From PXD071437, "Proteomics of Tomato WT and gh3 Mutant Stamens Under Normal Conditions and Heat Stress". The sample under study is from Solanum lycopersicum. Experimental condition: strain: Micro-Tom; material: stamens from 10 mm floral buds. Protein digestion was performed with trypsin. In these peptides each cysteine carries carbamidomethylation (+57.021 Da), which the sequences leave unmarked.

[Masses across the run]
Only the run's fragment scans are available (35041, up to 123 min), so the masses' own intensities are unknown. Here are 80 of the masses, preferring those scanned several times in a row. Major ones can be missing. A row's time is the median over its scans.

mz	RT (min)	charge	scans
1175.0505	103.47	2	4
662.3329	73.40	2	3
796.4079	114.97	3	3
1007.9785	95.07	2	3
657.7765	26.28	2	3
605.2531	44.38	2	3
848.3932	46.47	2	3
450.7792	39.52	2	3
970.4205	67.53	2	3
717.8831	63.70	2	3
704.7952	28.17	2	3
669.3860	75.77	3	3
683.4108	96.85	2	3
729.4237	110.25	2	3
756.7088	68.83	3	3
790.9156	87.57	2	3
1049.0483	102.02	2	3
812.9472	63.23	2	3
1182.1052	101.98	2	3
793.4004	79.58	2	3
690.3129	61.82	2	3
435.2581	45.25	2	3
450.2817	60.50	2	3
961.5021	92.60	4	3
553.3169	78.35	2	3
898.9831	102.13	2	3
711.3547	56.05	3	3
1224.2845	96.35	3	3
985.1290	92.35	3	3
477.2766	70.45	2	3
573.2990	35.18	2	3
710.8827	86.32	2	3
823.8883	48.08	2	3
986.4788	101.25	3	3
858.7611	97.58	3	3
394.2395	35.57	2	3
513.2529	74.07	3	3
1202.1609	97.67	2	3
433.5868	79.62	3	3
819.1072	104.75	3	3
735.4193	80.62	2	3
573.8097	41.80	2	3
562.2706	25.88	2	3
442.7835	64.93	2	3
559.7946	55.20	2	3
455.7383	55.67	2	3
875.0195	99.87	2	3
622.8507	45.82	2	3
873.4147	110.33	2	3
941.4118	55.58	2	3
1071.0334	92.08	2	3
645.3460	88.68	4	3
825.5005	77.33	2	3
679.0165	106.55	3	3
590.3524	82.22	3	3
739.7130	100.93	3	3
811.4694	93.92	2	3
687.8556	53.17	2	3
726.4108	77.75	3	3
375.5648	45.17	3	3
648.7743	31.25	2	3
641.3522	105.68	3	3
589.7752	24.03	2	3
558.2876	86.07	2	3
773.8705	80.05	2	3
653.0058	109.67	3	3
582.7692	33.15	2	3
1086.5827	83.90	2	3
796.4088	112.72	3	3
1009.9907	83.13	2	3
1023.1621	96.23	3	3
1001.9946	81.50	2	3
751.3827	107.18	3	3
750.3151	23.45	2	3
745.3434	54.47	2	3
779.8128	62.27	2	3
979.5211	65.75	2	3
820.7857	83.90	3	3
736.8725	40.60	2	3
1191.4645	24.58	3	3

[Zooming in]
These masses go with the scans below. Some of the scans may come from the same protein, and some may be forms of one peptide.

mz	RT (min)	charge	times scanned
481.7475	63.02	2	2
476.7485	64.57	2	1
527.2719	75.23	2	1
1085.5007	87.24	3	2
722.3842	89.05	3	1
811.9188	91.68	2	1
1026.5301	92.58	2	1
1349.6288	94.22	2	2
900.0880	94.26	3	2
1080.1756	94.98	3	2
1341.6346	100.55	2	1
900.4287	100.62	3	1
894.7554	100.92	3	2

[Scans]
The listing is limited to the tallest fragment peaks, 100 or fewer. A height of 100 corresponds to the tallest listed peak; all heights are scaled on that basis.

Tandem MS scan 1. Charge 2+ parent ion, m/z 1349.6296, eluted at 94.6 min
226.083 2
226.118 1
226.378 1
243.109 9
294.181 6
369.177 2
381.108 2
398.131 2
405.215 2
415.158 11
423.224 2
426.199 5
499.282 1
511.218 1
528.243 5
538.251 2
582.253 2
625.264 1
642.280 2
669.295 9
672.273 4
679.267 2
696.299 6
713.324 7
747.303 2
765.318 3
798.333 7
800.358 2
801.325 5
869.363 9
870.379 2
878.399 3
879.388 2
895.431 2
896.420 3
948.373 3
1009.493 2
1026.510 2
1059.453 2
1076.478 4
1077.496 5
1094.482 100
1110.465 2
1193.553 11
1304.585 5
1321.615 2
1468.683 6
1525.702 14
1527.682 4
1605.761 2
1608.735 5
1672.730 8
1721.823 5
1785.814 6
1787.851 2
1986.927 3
Peak annotations:
y(2) +FK 294.181
y(3) +E 423.224
y(4) +D 538.251
y(5) +M 669.295
y(6) +E 798.333
y(7) +A 869.363
y(9) +PQ 1094.482
y(10) +V 1193.553
y(11) +Q 1321.615
y(12) +F 1468.683
y(13) +G 1525.702
y(14) +M(ox) 1672.730
y(15) +L 1785.814
b(2) +NQ 243.109
b(4) +GD 415.158
b(5) +I 528.243
b(6) +N 642.280
b(7) +A 713.324
b(8) +S 800.358
b(10) +LL 1026.510
y(3)-18 405.215
y(9)-18 1076.478
y(11)-17 1304.585
y(14)-64 1608.735
y(15)-64 1721.823
y(19)-17^2+ 1077.496
b(2)-17 226.083
b(4)-17 398.131
b(5)-17 511.218
b(6)-17 625.264
b(7)-17 696.299
b(9)-18 895.431
b(9)-17 896.420
b(10)-17 1009.493
internal PQ 226.118
internal PQAE 426.199
Possible sequences:
#1 NQGDINASLLM(ox)GFQVPQAEMDEFK (confidence 99%)

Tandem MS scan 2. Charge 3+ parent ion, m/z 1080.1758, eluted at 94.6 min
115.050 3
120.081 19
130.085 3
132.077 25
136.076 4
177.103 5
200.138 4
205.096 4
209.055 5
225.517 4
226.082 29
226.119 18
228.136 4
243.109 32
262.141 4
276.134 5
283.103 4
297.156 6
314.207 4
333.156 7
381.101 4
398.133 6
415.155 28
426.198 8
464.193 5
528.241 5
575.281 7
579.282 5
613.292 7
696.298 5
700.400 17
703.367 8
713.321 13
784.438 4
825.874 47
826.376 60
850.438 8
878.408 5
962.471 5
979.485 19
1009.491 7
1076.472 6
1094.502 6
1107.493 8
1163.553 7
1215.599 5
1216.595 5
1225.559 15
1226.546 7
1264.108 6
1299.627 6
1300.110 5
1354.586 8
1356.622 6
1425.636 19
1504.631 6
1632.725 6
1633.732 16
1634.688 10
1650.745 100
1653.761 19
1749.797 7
Relative to scan 1, the neutral mass is about 540.26 Da heavier. Recurring here: scan 1's b(2), b(4), b(5) and b(7).
Peak annotations:
y(2) +DK 262.141
y(5) +NQA 575.281
y(6) +K 703.367
y(7) +F 850.438
y(8) +E 979.485
y(9) +D 1094.502
y(10) +M 1225.559
y(11) +E 1354.586
y(12) +A 1425.636
y(14) +PQ 1650.745
y(14)^2+ 825.874
y(15) +V 1749.797
y(20)^2+ 1163.553
b(2) +NQ 243.109
b(4) +GD 415.155
b(5) +I 528.241
b(7) +NA 713.321
y(1)-17 130.085
y(8)-17 962.471
y(14)-18 1632.725
y(14)-17 1633.732
b(2)-17 226.082
b(3)-17 283.103
b(4)-17 398.133
b(7)-17 696.298
b(10)-17 1009.491
internal GF-28 177.103
internal IN-28 200.138
internal GF 205.096
internal PQ 226.119
internal IN 228.136
internal FQ 276.134
internal PQA 297.156
internal SLL 314.207
internal GFQ 333.156
internal PQAE 426.198
internal MGFQ 464.193
imm. F 120.081
y(14)^2+ isotope 826.376
Possible sequences:
#1 NQGDINASLLMGFQVPQAEMDEFKNQADK (confidence 99%)

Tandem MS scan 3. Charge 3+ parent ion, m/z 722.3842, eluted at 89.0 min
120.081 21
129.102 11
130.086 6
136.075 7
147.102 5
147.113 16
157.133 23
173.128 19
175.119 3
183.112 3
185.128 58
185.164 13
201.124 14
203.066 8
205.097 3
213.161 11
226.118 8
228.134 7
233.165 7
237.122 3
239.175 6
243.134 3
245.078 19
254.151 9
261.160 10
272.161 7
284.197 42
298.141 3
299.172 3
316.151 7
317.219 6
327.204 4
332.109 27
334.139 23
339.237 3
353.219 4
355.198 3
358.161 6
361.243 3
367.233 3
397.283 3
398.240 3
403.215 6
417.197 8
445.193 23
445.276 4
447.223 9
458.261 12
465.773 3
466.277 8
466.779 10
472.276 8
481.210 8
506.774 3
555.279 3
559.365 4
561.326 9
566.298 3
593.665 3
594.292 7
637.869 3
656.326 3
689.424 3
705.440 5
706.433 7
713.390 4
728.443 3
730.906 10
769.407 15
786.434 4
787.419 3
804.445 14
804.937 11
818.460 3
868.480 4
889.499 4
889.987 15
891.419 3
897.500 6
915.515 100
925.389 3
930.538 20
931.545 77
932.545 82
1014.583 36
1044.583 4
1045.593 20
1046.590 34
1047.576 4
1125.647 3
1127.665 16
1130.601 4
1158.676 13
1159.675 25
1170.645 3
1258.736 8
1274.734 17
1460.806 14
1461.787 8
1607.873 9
Peak annotations:
y(1) +K 147.113
y(3) +TL 361.243
y(5) +AE 561.326
y(6) +K 689.424
y(7) +E 818.460
y(8) +P 915.515
y(8)^2+ 458.261
y(9) +V 1014.583
y(10) +I 1127.665
y(11) +F 1274.734
y(11)^2+ 637.869
y(13) +GE 1460.806
y(13)^2+ 730.906
y(14) +F 1607.873
y(14)^2+ 804.445
b(2) +IS 201.124
b(3) +D 316.151
b(4) +E 445.193
b(8) 891.419
y(1)-18 129.102
y(1)-17 130.086
y(4)-18 472.276
y(5)-18^2+ 272.161
y(8)-18 897.500
b(2)-18 183.112
b(3)-18 298.141
a(2) 173.128
a(4) 417.197
internal SDE 332.109
internal FGE 334.139
internal PEK 355.198
internal DEI 358.161
internal EIFG 447.223
internal FGEF 481.210
internal PEKAE 555.279
internal PEKAET 656.326
imm. F 120.081
Possible sequences:
#1 ISDEIFGEFIVPEKAETLK (confidence 99%)

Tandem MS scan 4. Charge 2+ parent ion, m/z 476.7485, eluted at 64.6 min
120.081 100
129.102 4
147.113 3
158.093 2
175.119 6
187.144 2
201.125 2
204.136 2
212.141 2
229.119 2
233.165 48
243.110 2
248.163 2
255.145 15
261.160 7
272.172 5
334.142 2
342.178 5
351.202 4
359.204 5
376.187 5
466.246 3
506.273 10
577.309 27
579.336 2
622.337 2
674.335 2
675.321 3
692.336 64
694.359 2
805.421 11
Peak annotations:
y(1) +R 175.119
y(2) +P 272.172
y(3) +S 359.204
y(4) +F 506.273
y(5) +A 577.309
y(6) +D 692.336
y(7) +L 805.421
b(2) +FL 261.160
b(3) +D 376.187
y(1)-17 158.093
y(2)-17 255.145
y(3)-17 342.178
a(2) 233.165
internal LD-28 201.125
internal LD 229.119
internal DAF 334.142
imm. F 120.081
Possible sequences:
#1 FLDAFSPR (confidence 99%)

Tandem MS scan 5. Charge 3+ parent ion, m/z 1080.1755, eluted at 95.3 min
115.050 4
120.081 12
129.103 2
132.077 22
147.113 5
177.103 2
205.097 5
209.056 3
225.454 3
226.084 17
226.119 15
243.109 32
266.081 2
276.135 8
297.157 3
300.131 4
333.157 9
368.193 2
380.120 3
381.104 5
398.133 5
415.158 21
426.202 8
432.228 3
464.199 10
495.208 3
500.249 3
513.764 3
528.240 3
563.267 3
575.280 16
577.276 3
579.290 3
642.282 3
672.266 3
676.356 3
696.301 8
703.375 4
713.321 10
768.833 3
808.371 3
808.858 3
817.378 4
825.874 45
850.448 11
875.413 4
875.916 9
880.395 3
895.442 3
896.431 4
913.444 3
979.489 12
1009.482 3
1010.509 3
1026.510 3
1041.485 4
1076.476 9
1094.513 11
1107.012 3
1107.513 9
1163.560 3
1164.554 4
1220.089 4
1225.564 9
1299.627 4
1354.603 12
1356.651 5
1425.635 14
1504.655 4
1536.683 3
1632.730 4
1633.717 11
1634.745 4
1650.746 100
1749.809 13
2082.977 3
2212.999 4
Same precursor as scan 2. Recurring here: scan 2's y(9), y(10), y(11), y(12), y(14), y(14)^2+, y(15) and y(20)^2+.
Peak annotations:
y(1) +K 147.113
y(5) 575.280
y(6) +K 703.375
y(7) +F 850.448
y(8) +E 979.489
y(9) +D 1094.513
y(10) +M 1225.564
y(11) +E 1354.603
y(12) +A 1425.635
y(14) +PQ 1650.746
y(14)^2+ 825.874
y(15) +V 1749.809
y(15)^2+ 875.413
y(18)^2+ +GFQ 1041.485
y(19) +M 2212.999
y(19)^2+ 1107.012
y(20)^2+ +L 1163.560
y(21)^2+ +L 1220.089
b(2) +NQ 243.109
b(3) +G 300.131
b(4) +D 415.158
b(5) +I 528.240
b(6) +N 642.282
b(7) +A 713.321
b(9) +SL 913.444
b(10) +L 1026.510
y(1)-18 129.103
y(13)-17 1536.683
y(13)-17^2+ 768.833
y(14)-18 1632.730
y(14)-17 1633.717
y(14)-17^2+ 817.378
b(2)-17 226.084
b(4)-17 398.133
b(7)-17 696.301
b(9)-18 895.442
b(10)-17 1009.482
a(5) 500.249
internal GF-28 177.103
internal GF 205.097
internal PQ 226.119
internal FQ 276.135
internal PQA 297.157
internal GFQ 333.157
internal PQAE 426.202
internal GFQV 432.228
internal MGFQ 464.199
internal PQAEMD 672.266
imm. F 120.081
Possible sequences:
#1 NQGDINASLLMGFQVPQAEMDEFKNQADK (confidence 99%)

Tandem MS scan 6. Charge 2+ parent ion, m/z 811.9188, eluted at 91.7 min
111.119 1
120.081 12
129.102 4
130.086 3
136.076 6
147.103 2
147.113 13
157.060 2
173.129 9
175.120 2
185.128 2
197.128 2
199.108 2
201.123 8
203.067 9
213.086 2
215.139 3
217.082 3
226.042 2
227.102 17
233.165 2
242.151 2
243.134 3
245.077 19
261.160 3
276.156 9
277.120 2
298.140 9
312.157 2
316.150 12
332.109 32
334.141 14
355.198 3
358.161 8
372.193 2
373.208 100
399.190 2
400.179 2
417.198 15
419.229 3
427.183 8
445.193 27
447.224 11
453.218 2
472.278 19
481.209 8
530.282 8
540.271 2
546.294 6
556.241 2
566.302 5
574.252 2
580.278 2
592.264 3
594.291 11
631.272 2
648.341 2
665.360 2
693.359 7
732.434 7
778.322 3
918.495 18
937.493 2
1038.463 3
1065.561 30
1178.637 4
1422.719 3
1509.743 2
Against scan 3, the neutral mass is about 542.31 Da lighter. Shared peaks include scan 3's b(2), b(3), b(4) and y(1). Shifted by that mass: that scan's y(7) to 276.156 (y(2) here), y(8) to 373.208 (y(3) here), y(9) to 472.278 (y(4) here), y(11) to 732.434 (y(6) here), y(13) to 918.495 (y(8) here).
Peak annotations:
y(1) +K 147.113
y(2) +E 276.156
y(3) +P 373.208
y(4) +V 472.278
y(6) +FI 732.434
y(8) +GE 918.495
y(9) +F 1065.561
y(10) +I 1178.637
y(12) +DE 1422.719
y(13) +S 1509.743
b(2) +IS 201.123
b(3) +D 316.150
b(4) +E 445.193
y(1)-18 129.102
y(1)-17 130.086
y(3)-18 355.198
b(3)-18 298.140
b(4)-18 427.183
b(5)-18 540.271
a(2) 173.129
a(4) 417.198
internal VP 197.128
internal PE-28 199.108
internal SD 203.067
internal EI-28 215.139
internal DE-28 217.082
internal PE 227.102
internal IF-28 233.165
internal EI 243.134
internal DE 245.077
internal IF 261.160
internal EF 277.120
internal SDE 332.109
internal FGE 334.141
internal DEI 358.161
internal EIFG 447.224
internal FGEF 481.209
imm. F 120.081
Possible sequences:
#1 ISDEIFGEFIVPEK (confidence 99%)

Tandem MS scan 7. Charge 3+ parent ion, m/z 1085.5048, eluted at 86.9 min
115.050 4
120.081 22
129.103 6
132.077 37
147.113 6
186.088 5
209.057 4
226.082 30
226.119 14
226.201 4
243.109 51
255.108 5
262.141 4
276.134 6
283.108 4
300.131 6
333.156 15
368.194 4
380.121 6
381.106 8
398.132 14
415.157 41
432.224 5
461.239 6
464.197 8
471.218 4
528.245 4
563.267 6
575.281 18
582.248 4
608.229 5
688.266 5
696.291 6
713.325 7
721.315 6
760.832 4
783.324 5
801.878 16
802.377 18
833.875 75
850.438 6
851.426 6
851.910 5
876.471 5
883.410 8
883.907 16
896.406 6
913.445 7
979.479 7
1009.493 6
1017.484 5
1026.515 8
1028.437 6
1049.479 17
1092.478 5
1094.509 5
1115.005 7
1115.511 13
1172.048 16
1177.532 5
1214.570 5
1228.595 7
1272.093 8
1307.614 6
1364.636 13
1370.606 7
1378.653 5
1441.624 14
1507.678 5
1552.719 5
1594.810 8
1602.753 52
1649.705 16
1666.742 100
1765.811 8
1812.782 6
Against scan 2, this peptide measures about 15.99 Da heavier. Shared peaks include scan 2's b(4), b(5), b(7), y(2), y(5), y(7), y(8) and y(9). Shifted by that mass, divided by the ion's charge: scan 2's y(12) to 1441.624, y(14) to 1666.742, y(14)^2+ to 833.875, y(15) to 1765.811.
Peak annotations:
y(1) +K 147.113
y(2) +D 262.141
y(4) +QA 461.239
y(5) +N 575.281
y(7) +FK 850.438
y(8) +E 979.479
y(9) +D 1094.509
y(11) +EM(ox) 1370.606
y(12) +A 1441.624
y(12)^2+ 721.315
y(14) +PQ 1666.742
y(14)^2+ 833.875
y(15) +V 1765.811
y(15)^2+ 883.410
y(18)^2+ +GFQ 1049.479
y(19)^2+ +M 1115.005
b(2) +NQ 243.109
b(3) +G 300.131
b(4) +D 415.157
b(5) +I 528.245
b(7) +NA 713.325
b(9) +SL 913.445
b(10) +L 1026.515
b(12) +MG 1214.570
y(1)-18 129.103
y(14)-64 1602.753
y(14)-17 1649.705
y(14)-64^2+ 801.878
y(18)-64^2+ 1017.484
b(2)-17 226.082
b(3)-17 283.108
b(4)-17 398.132
b(7)-17 696.291
b(8)-17 783.324
b(9)-17 896.406
b(10)-17 1009.493
internal QG 186.088
internal PQ 226.119
internal FQ 276.134
internal GFQ 333.156
internal GFQV 432.224
internal MGFQ 464.197
internal PQAEM(ox)D 688.266
imm. F 120.081
y(14)-64^2+ isotope 802.377
y(15)^2+ isotope 883.907
y(19)^2+ isotope 1115.511
Possible sequences:
#1 NQGDINASLLMGFQVPQAEM(ox)DEFKNQADK (confidence 99%)

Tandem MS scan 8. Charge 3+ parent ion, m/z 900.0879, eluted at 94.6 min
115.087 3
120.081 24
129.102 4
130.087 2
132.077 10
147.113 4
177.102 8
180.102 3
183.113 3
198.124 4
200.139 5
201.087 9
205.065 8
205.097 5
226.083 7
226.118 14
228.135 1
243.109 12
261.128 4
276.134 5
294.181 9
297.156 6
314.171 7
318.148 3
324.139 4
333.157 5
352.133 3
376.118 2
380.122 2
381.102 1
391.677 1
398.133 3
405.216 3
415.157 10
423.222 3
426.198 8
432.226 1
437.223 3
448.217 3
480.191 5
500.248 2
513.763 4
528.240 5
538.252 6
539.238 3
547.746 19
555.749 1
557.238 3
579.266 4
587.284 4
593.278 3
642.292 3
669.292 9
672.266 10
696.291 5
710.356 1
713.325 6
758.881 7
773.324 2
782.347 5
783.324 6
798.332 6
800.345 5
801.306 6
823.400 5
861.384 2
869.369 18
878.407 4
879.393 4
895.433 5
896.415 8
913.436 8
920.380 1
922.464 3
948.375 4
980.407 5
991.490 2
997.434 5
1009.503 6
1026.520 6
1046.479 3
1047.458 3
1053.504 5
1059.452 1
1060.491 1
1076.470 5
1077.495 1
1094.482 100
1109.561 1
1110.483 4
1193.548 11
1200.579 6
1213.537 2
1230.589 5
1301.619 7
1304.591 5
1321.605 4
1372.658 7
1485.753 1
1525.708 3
Same neutral mass as scan 1, in a different charge state and at about the same time. Shared peaks include that scan's y(4), y(5), y(6), y(7), y(9), y(10), y(11) and y(13).
Peak annotations:
y(1) +K 147.113
y(2) +F 294.181
y(3) +E 423.222
y(4) +D 538.252
y(5) +M 669.292
y(6) +E 798.332
y(7) +A 869.369
y(8) +Q 997.434
y(9) +P 1094.482
y(9)^2+ 547.746
y(10) +V 1193.548
y(11) +Q 1321.605
y(13) +GF 1525.708
b(2) +NQ 243.109
b(4) +GD 415.157
b(5) +I 528.240
b(6) +N 642.292
b(7) +A 713.325
b(8) +S 800.345
b(9) +L 913.436
b(10) +L 1026.520
b(12) +M(ox)G 1230.589
y(1)-18 129.102
y(1)-17 130.087
y(3)-18 405.216
y(8)-17 980.407
y(9)-18 1076.470
y(9)-17^2+ 539.238
y(11)-17 1304.591
y(19)-17^2+ 1077.495
b(2)-17 226.083
b(4)-17 398.133
b(7)-17 696.291
b(8)-18 782.347
b(8)-17 783.324
b(9)-18 895.433
b(9)-17 896.415
b(10)-17 1009.503
b(11)-64 1109.561
b(12)-17 1213.537
a(5) 500.248
internal GF-28 177.102
internal PQ-28 198.124
internal IN-28 200.139
internal M(ox)G 205.065
internal GF 205.097
internal PQ 226.118
internal IN 228.135
internal LM(ox) 261.128
internal FQ 276.134
internal PQA 297.156
internal LM(ox)G 318.148
internal GFQ 333.157
internal M(ox)GF 352.133
internal EMD 376.118
internal PQAE 426.198
internal GFQV 432.226
internal M(ox)GFQ 480.191
internal PQAEM 557.238
internal PQAEMD 672.266
imm. F 120.081
Possible sequences:
#1 NQGDINASLLM(ox)GFQVPQAEMDEFK (confidence 99%)
Probably mixed in: EALLATFMVEQQGSFK, 2+, precursor 899.95. Ions: b(2) 201.087, b(3) 314.171, y(8) 922.464, y(9) 1053.504, y(11) 1301.619, y(12) 1372.658

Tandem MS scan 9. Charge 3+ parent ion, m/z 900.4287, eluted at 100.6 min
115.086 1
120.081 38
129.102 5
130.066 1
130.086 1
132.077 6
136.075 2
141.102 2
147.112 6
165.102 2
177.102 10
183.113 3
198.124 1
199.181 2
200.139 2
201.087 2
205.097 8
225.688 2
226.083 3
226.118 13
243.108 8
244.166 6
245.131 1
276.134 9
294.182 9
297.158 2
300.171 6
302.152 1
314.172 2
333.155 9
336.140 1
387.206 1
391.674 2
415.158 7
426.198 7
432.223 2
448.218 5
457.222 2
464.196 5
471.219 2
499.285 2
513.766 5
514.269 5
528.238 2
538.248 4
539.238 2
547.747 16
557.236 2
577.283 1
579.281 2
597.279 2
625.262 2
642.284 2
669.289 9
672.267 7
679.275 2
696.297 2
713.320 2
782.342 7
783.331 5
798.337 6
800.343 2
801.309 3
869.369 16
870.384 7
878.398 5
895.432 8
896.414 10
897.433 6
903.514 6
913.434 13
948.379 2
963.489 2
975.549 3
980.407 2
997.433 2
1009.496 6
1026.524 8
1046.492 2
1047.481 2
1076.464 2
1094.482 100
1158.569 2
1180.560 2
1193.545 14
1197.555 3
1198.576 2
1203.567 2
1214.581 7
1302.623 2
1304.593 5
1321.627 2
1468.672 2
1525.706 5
Peak annotations:
y(1) +K 147.112
y(2) +F 294.182
y(4) +DE 538.248
y(5) +M 669.289
y(6) +E 798.337
y(7) +A 869.369
y(8) +Q 997.433
y(9) +P 1094.482
y(9)^2+ 547.747
y(10) +V 1193.545
y(10)^2+ 597.279
y(11) +Q 1321.627
y(12) +F 1468.672
y(13) +G 1525.706
b(2) +NQ 243.108
b(4) +GD 415.158
b(5) +I 528.238
b(6) +N 642.284
b(7) +A 713.320
b(8) +S 800.343
b(9) +L 913.434
b(10) +L 1026.524
y(1)-18 129.102
y(1)-17 130.086
y(8)-17 980.407
y(9)-18 1076.464
y(9)-17^2+ 539.238
y(11)-17 1304.593
b(2)-17 226.083
b(6)-17 625.262
b(7)-17 696.297
b(8)-18 782.342
b(8)-17 783.331
b(9)-18 895.432
b(9)-17 896.414
b(10)-17 1009.496
internal GF-28 177.102
internal PQ-28 198.124
internal AE 201.087
internal GF 205.097
internal PQ 226.118
internal FQ 276.134
internal PQA 297.158
internal GFQ 333.155
internal PQAE 426.198
internal GFQV 432.223
internal PQAEM 557.236
internal PQAEMD 672.267
imm. F 120.081
Possible sequences:
#1 NQGDINASLLM(ox)GFQVPQAEMDEFK at M+1 (confidence 90%)

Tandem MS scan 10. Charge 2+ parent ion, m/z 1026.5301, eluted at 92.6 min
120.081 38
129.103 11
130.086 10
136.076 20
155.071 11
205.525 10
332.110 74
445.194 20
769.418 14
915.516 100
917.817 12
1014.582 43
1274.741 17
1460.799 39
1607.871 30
Relative to scan 3, the neutral mass is about 113.09 Da lighter. Recurring here: that scan's y(8), y(9), y(11), y(13) and y(14). Shifted by that mass: that scan's b(4) to 332.110 (b(3) here).
Peak annotations:
y(8) 915.516
y(9) +V 1014.582
y(11) +FI 1274.741
y(13) +GE 1460.799
y(14) +F 1607.871
b(3) +SDE 332.110
b(4) +I 445.194
y(1)-18 129.103
y(1)-17 130.086
imm. F 120.081
Possible sequences:
#1 SDEIFGEFIVPEKAETLK (confidence 90%)

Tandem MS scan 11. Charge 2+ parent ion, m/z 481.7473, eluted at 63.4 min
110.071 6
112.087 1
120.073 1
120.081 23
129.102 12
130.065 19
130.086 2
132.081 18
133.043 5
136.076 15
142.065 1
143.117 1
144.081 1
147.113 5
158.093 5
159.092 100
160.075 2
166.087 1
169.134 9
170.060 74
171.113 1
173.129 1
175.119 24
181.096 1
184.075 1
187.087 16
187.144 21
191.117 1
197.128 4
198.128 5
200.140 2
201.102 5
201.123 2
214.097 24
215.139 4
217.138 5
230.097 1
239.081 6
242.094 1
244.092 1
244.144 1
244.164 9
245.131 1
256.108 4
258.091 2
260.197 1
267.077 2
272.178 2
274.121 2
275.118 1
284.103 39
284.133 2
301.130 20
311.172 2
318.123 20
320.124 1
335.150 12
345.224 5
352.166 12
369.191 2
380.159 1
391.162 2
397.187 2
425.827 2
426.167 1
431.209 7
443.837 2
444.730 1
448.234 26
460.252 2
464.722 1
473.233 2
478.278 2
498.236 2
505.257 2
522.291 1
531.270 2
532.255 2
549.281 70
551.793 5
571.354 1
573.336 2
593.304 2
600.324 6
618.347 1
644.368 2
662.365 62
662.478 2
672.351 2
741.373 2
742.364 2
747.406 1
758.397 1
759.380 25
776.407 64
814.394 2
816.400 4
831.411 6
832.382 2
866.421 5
Peak annotations:
y(1) +R 175.119
y(2) +C 335.150
y(3) +L 448.234
y(4) +T 549.281
y(5) +I 662.365
y(6) +N 776.407
b(2) +WN 301.130
y(1)-17 158.093
y(2)-17 318.123
y(3)-17 431.209
y(4)-18 531.270
y(4)-17 532.255
y(6)-18 758.397
y(6)-17 759.380
b(2)-17 284.103
b(3)-17 397.187
b(4)-17 498.236
prec-17^2+ 473.233
internal IT-28 187.144
internal IT-18 197.128
internal IT 215.139
internal LC 274.121
imm. R-17 112.087
imm. C(cam) 133.043
imm. W 159.092
Possible sequences:
#1 WNITLCR (confidence 99%)

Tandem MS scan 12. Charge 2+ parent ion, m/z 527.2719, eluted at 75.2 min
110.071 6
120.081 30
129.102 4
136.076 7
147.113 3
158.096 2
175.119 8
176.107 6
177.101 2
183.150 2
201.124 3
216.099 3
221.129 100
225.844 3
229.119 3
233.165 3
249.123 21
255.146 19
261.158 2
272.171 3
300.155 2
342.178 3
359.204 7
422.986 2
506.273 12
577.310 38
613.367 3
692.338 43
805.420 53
Compared with scan 4, the neutral mass is about 101.05 Da heavier. Recurring here: that scan's y(1), y(2), y(3), y(4), y(5), y(6) and y(7).
Peak annotations:
y(1) +R 175.119
y(2) +P 272.171
y(3) +S 359.204
y(4) +F 506.273
y(5) +A 577.310
y(6) +D 692.338
y(7) +L 805.420
b(2) +TF 249.123
y(2)-17 255.146
y(3)-17 342.178
a(2) 221.129
internal LD-28 201.124
internal LD 229.119
internal FL-28 233.165
internal FL 261.158
internal LDA 300.155
imm. F 120.081
Possible sequences:
#1 TFLDAFSPR (confidence 99%)

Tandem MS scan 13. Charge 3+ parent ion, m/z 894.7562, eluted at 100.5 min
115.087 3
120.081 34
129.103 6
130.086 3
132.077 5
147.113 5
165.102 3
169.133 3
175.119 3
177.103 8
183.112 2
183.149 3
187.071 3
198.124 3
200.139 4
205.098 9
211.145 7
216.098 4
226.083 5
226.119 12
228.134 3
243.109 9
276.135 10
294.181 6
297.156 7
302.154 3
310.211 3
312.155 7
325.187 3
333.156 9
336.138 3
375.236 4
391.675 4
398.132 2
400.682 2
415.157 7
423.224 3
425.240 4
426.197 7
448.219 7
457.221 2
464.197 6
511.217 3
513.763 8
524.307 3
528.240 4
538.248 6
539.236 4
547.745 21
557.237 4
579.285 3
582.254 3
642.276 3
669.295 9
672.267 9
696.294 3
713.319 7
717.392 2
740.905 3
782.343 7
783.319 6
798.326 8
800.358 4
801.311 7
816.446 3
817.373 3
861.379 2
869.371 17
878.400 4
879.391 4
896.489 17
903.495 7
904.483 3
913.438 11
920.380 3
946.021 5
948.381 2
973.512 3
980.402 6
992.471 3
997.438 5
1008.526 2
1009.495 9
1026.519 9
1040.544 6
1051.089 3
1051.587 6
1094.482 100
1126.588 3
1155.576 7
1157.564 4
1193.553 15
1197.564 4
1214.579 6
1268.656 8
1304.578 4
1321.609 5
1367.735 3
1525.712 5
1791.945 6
Against scan 8, the neutral mass is about 16.00 Da lighter. Shared peaks include scan 8's y(6), y(7), y(8), y(9), y(9)^2+, y(10), y(11) and y(13). Moved by the same mass: that scan's b(12) to 1214.579.
Peak annotations:
y(1) +K 147.113
y(2) +F 294.181
y(3) +E 423.224
y(4) +D 538.248
y(5) +M 669.295
y(6) +E 798.326
y(7) +A 869.371
y(8) +Q 997.438
y(9) +P 1094.482
y(9)^2+ 547.745
y(10) +V 1193.553
y(11) +Q 1321.609
y(13) +GF 1525.712
b(2) +NQ 243.109
b(4) +GD 415.157
b(5) +I 528.240
b(6) +N 642.276
b(7) +A 713.319
b(8) +S 800.358
b(9) +L 913.438
b(10) +L 1026.519
b(11) +M 1157.564
b(12) +G 1214.579
y(1)-18 129.103
y(1)-17 130.086
y(8)-17 980.402
y(9)-17^2+ 539.236
y(11)-17 1304.578
b(2)-17 226.083
b(4)-17 398.132
b(5)-17 511.217
b(7)-17 696.294
b(8)-18 782.343
b(8)-17 783.319
b(10)-17 1009.495
b(12)-17 1197.564
internal GF-28 177.103
internal PQ-28 198.124
internal IN-28 200.139
internal GF 205.098
internal PQ 226.119
internal IN 228.134
internal FQ 276.135
internal PQA 297.156
internal LMG 302.154
internal QVP 325.187
internal GFQ 333.156
internal MGF 336.138
internal PQAE 426.197
internal MGFQ 464.197
internal PQAEM 557.237
internal PQAEMD 672.267
imm. F 120.081
Possible sequences:
#1 NQGDINASLLMGFQVPQAEMDEFK (confidence 99%)
Probably mixed in: DAMNNLGSDSDKINPLVPVDLVIDHSVQVDVTR, 4+, precursor 894.71. Ions: y(1) 175.119, b(2) 187.071, y(3) 375.236, y(6) 717.392, y(8) 903.495, y(9) 1040.544, y(10) 1155.576, y(11) 1268.656, y(12) 1367.735

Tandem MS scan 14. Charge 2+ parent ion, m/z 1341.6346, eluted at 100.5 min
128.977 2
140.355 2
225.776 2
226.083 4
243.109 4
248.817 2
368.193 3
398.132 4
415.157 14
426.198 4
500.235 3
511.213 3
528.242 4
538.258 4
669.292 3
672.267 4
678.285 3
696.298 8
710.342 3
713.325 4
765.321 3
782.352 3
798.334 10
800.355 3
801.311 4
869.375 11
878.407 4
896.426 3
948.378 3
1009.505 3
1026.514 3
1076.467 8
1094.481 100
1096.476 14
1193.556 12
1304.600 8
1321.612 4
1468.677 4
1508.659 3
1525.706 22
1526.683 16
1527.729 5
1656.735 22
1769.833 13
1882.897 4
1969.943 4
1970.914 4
The same neutral mass as scan 13, at another charge and at about the same time. Shared peaks include scan 13's y(4), y(5), y(6), y(7), y(9), y(10), y(11) and y(13).
Peak annotations:
y(4) 538.258
y(5) +M 669.292
y(6) +E 798.334
y(7) +A 869.375
y(9) +PQ 1094.481
y(10) +V 1193.556
y(11) +Q 1321.612
y(12) +F 1468.677
y(13) +G 1525.706
y(14) +M 1656.735
y(15) +L 1769.833
y(16) +L 1882.897
y(17) +S 1969.943
b(2) +NQ 243.109
b(4) +GD 415.157
b(5) +I 528.242
b(7) +NA 713.325
b(8) +S 800.355
b(10) +LL 1026.514
y(9)-18 1076.467
y(11)-17 1304.600
y(13)-17 1508.659
b(2)-17 226.083
b(4)-17 398.132
b(5)-17 511.213
b(7)-17 696.298
b(8)-18 782.352
b(9)-17 896.426
b(10)-17 1009.505
internal PQAE 426.198
internal PQAEMD 672.267
Possible sequences:
#1 NQGDINASLLMGFQVPQAEMDEFK (confidence 99%)

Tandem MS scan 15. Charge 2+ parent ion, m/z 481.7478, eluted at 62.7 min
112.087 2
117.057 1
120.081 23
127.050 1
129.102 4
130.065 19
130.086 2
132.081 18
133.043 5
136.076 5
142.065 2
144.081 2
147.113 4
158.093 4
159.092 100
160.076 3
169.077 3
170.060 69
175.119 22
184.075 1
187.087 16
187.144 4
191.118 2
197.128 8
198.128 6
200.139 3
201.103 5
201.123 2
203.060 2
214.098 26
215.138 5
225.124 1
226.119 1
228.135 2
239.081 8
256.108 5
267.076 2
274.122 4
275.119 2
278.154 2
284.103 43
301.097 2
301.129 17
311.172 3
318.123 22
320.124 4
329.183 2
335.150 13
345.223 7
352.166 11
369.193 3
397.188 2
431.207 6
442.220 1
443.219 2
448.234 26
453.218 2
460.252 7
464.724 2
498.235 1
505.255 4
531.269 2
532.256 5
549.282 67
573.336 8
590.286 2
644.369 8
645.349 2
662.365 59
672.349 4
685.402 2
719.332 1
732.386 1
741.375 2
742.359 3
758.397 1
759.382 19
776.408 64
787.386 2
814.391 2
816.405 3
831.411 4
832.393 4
The same precursor as scan 11. Shared peaks include scan 11's b(2), y(1), y(2), y(3), y(4), y(5) and y(6).
Peak annotations:
y(1) +R 175.119
y(2) +C 335.150
y(3) +L 448.234
y(4) +T 549.282
y(5) +I 662.365
y(6) +N 776.408
b(2) +WN 301.129
y(1)-17 158.093
y(2)-17 318.123
y(3)-17 431.207
y(4)-18 531.269
y(4)-17 532.256
y(6)-18 758.397
y(6)-17 759.382
b(2)-17 284.103
b(3)-17 397.188
b(4)-17 498.235
internal IT-28 187.144
internal IT-18 197.128
internal NI-28 200.139
internal IT 215.138
internal NI 228.135
internal LC 274.122
internal NIT-18 311.172
internal NIT 329.183
imm. R-17 112.087
imm. C(cam) 133.043
imm. W 159.092
Possible sequences:
#1 WNITLCR (confidence 99%)

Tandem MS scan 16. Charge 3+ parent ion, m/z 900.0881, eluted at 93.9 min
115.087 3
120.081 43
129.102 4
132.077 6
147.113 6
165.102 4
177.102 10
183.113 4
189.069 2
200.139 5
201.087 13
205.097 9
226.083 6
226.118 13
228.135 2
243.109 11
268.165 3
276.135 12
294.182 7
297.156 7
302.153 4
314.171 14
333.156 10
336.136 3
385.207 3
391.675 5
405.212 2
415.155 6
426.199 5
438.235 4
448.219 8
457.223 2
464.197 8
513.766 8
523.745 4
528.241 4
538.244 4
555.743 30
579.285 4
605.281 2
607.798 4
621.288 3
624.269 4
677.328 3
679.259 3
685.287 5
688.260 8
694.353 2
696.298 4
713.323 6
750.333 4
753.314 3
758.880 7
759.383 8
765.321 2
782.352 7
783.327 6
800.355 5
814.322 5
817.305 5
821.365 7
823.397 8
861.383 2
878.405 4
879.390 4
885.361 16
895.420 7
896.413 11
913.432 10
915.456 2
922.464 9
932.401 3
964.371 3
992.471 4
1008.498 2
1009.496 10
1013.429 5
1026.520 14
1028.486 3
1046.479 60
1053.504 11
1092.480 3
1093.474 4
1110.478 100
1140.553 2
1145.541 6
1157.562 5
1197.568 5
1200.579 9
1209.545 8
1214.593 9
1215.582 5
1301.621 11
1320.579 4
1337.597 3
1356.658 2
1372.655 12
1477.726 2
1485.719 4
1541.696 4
Same precursor as scan 8. A modification may sit on another residue here, which would move the fragments between the two sites. Shared peaks include that scan's b(4), b(5), b(7), b(8), b(9), b(10), y(1) and y(2).
Peak annotations:
y(1) +K 147.113
y(2) +F 294.182
y(5) +M(ox)DE 685.287
y(6) +E 814.322
y(7) +A 885.361
y(8) +Q 1013.429
y(9) +P 1110.478
y(9)^2+ 555.743
y(10) +V 1209.545
y(10)^2+ 605.281
y(11) +Q 1337.597
y(13) +GF 1541.696
b(2) +NQ 243.109
b(4) +GD 415.155
b(5) +I 528.241
b(7) +NA 713.323
b(8) +S 800.355
b(9) +L 913.432
b(10) +L 1026.520
b(11) +M 1157.562
b(12) +G 1214.593
y(1)-18 129.102
y(3)-18 405.212
y(5)-64 621.288
y(6)-64 750.333
y(7)-64 821.365
y(9)-64 1046.479
y(9)-64^2+ 523.745
y(10)-64 1145.541
y(11)-17 1320.579
b(2)-17 226.083
b(6)-18 624.269
b(7)-17 696.298
b(8)-17 783.327
b(9)-18 895.420
b(9)-17 896.413
b(10)-17 1009.496
b(12)-17 1197.568
internal GF-28 177.102
internal MG 189.069
internal IN-28 200.139
internal GF 205.097
internal PQ 226.118
internal IN 228.135
internal FQ 276.135
internal PQA 297.156
internal LMG 302.153
internal GFQ 333.156
internal MGF 336.136
internal PQAE 426.199
internal MGFQ 464.197
internal PQAEM(ox)D 688.260
imm. F 120.081
Possible sequences:
#1 NQGDINASLLMGFQVPQAEM(ox)DEFK (confidence 99%)
Probably mixed in: EALLATFMVEQQGSFK, 2+, precursor 899.96. Ions: b(2) 201.087, b(3) 314.171, y(4) 438.235, y(6) 694.353, y(7) 823.397, y(8) 922.464, y(9) 1053.504, y(10) 1200.579, y(11) 1301.621, y(12) 1372.655

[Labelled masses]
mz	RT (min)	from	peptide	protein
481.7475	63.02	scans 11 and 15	WNITLCR	TD2
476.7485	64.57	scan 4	FLDAFSPR	TD2 (or a close relative)
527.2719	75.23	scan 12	TFLDAFSPR	TD2
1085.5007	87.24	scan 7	NQGDINASLLMGFQVPQAEM(ox)DEFKNQADK	TD2
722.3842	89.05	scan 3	ISDEIFGEFIVPEKAETLK	TD2
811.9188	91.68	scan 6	ISDEIFGEFIVPEK	TD2
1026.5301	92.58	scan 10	SDEIFGEFIVPEKAETLK	TD2
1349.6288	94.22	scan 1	NQGDINASLLM(ox)GFQVPQAEMDEFK	TD2
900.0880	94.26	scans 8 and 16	NQGDINASLLM(ox)GFQVPQAEMDEFK	TD2
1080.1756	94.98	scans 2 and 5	NQGDINASLLMGFQVPQAEMDEFKNQADK	TD2
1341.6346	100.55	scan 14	NQGDINASLLMGFQVPQAEMDEFK	TD2
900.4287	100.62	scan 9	NQGDINASLLM(ox)GFQVPQAEMDEFK at M+1	TD2
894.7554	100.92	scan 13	NQGDINASLLMGFQVPQAEMDEFK	TD2

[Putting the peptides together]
- Scans 1, 2, 3, 4, 5, 6, 7, 8, 9, 10, 11, 12, 13, 14, 15 and 16: 8 peptides of Threonine dehydratase 2 biosynthetic, chloroplastic (TD2, P25306). These scans cover residues 510-544 and 547-575 of its 595 residues. 1 of the peptides could also come from a close relative.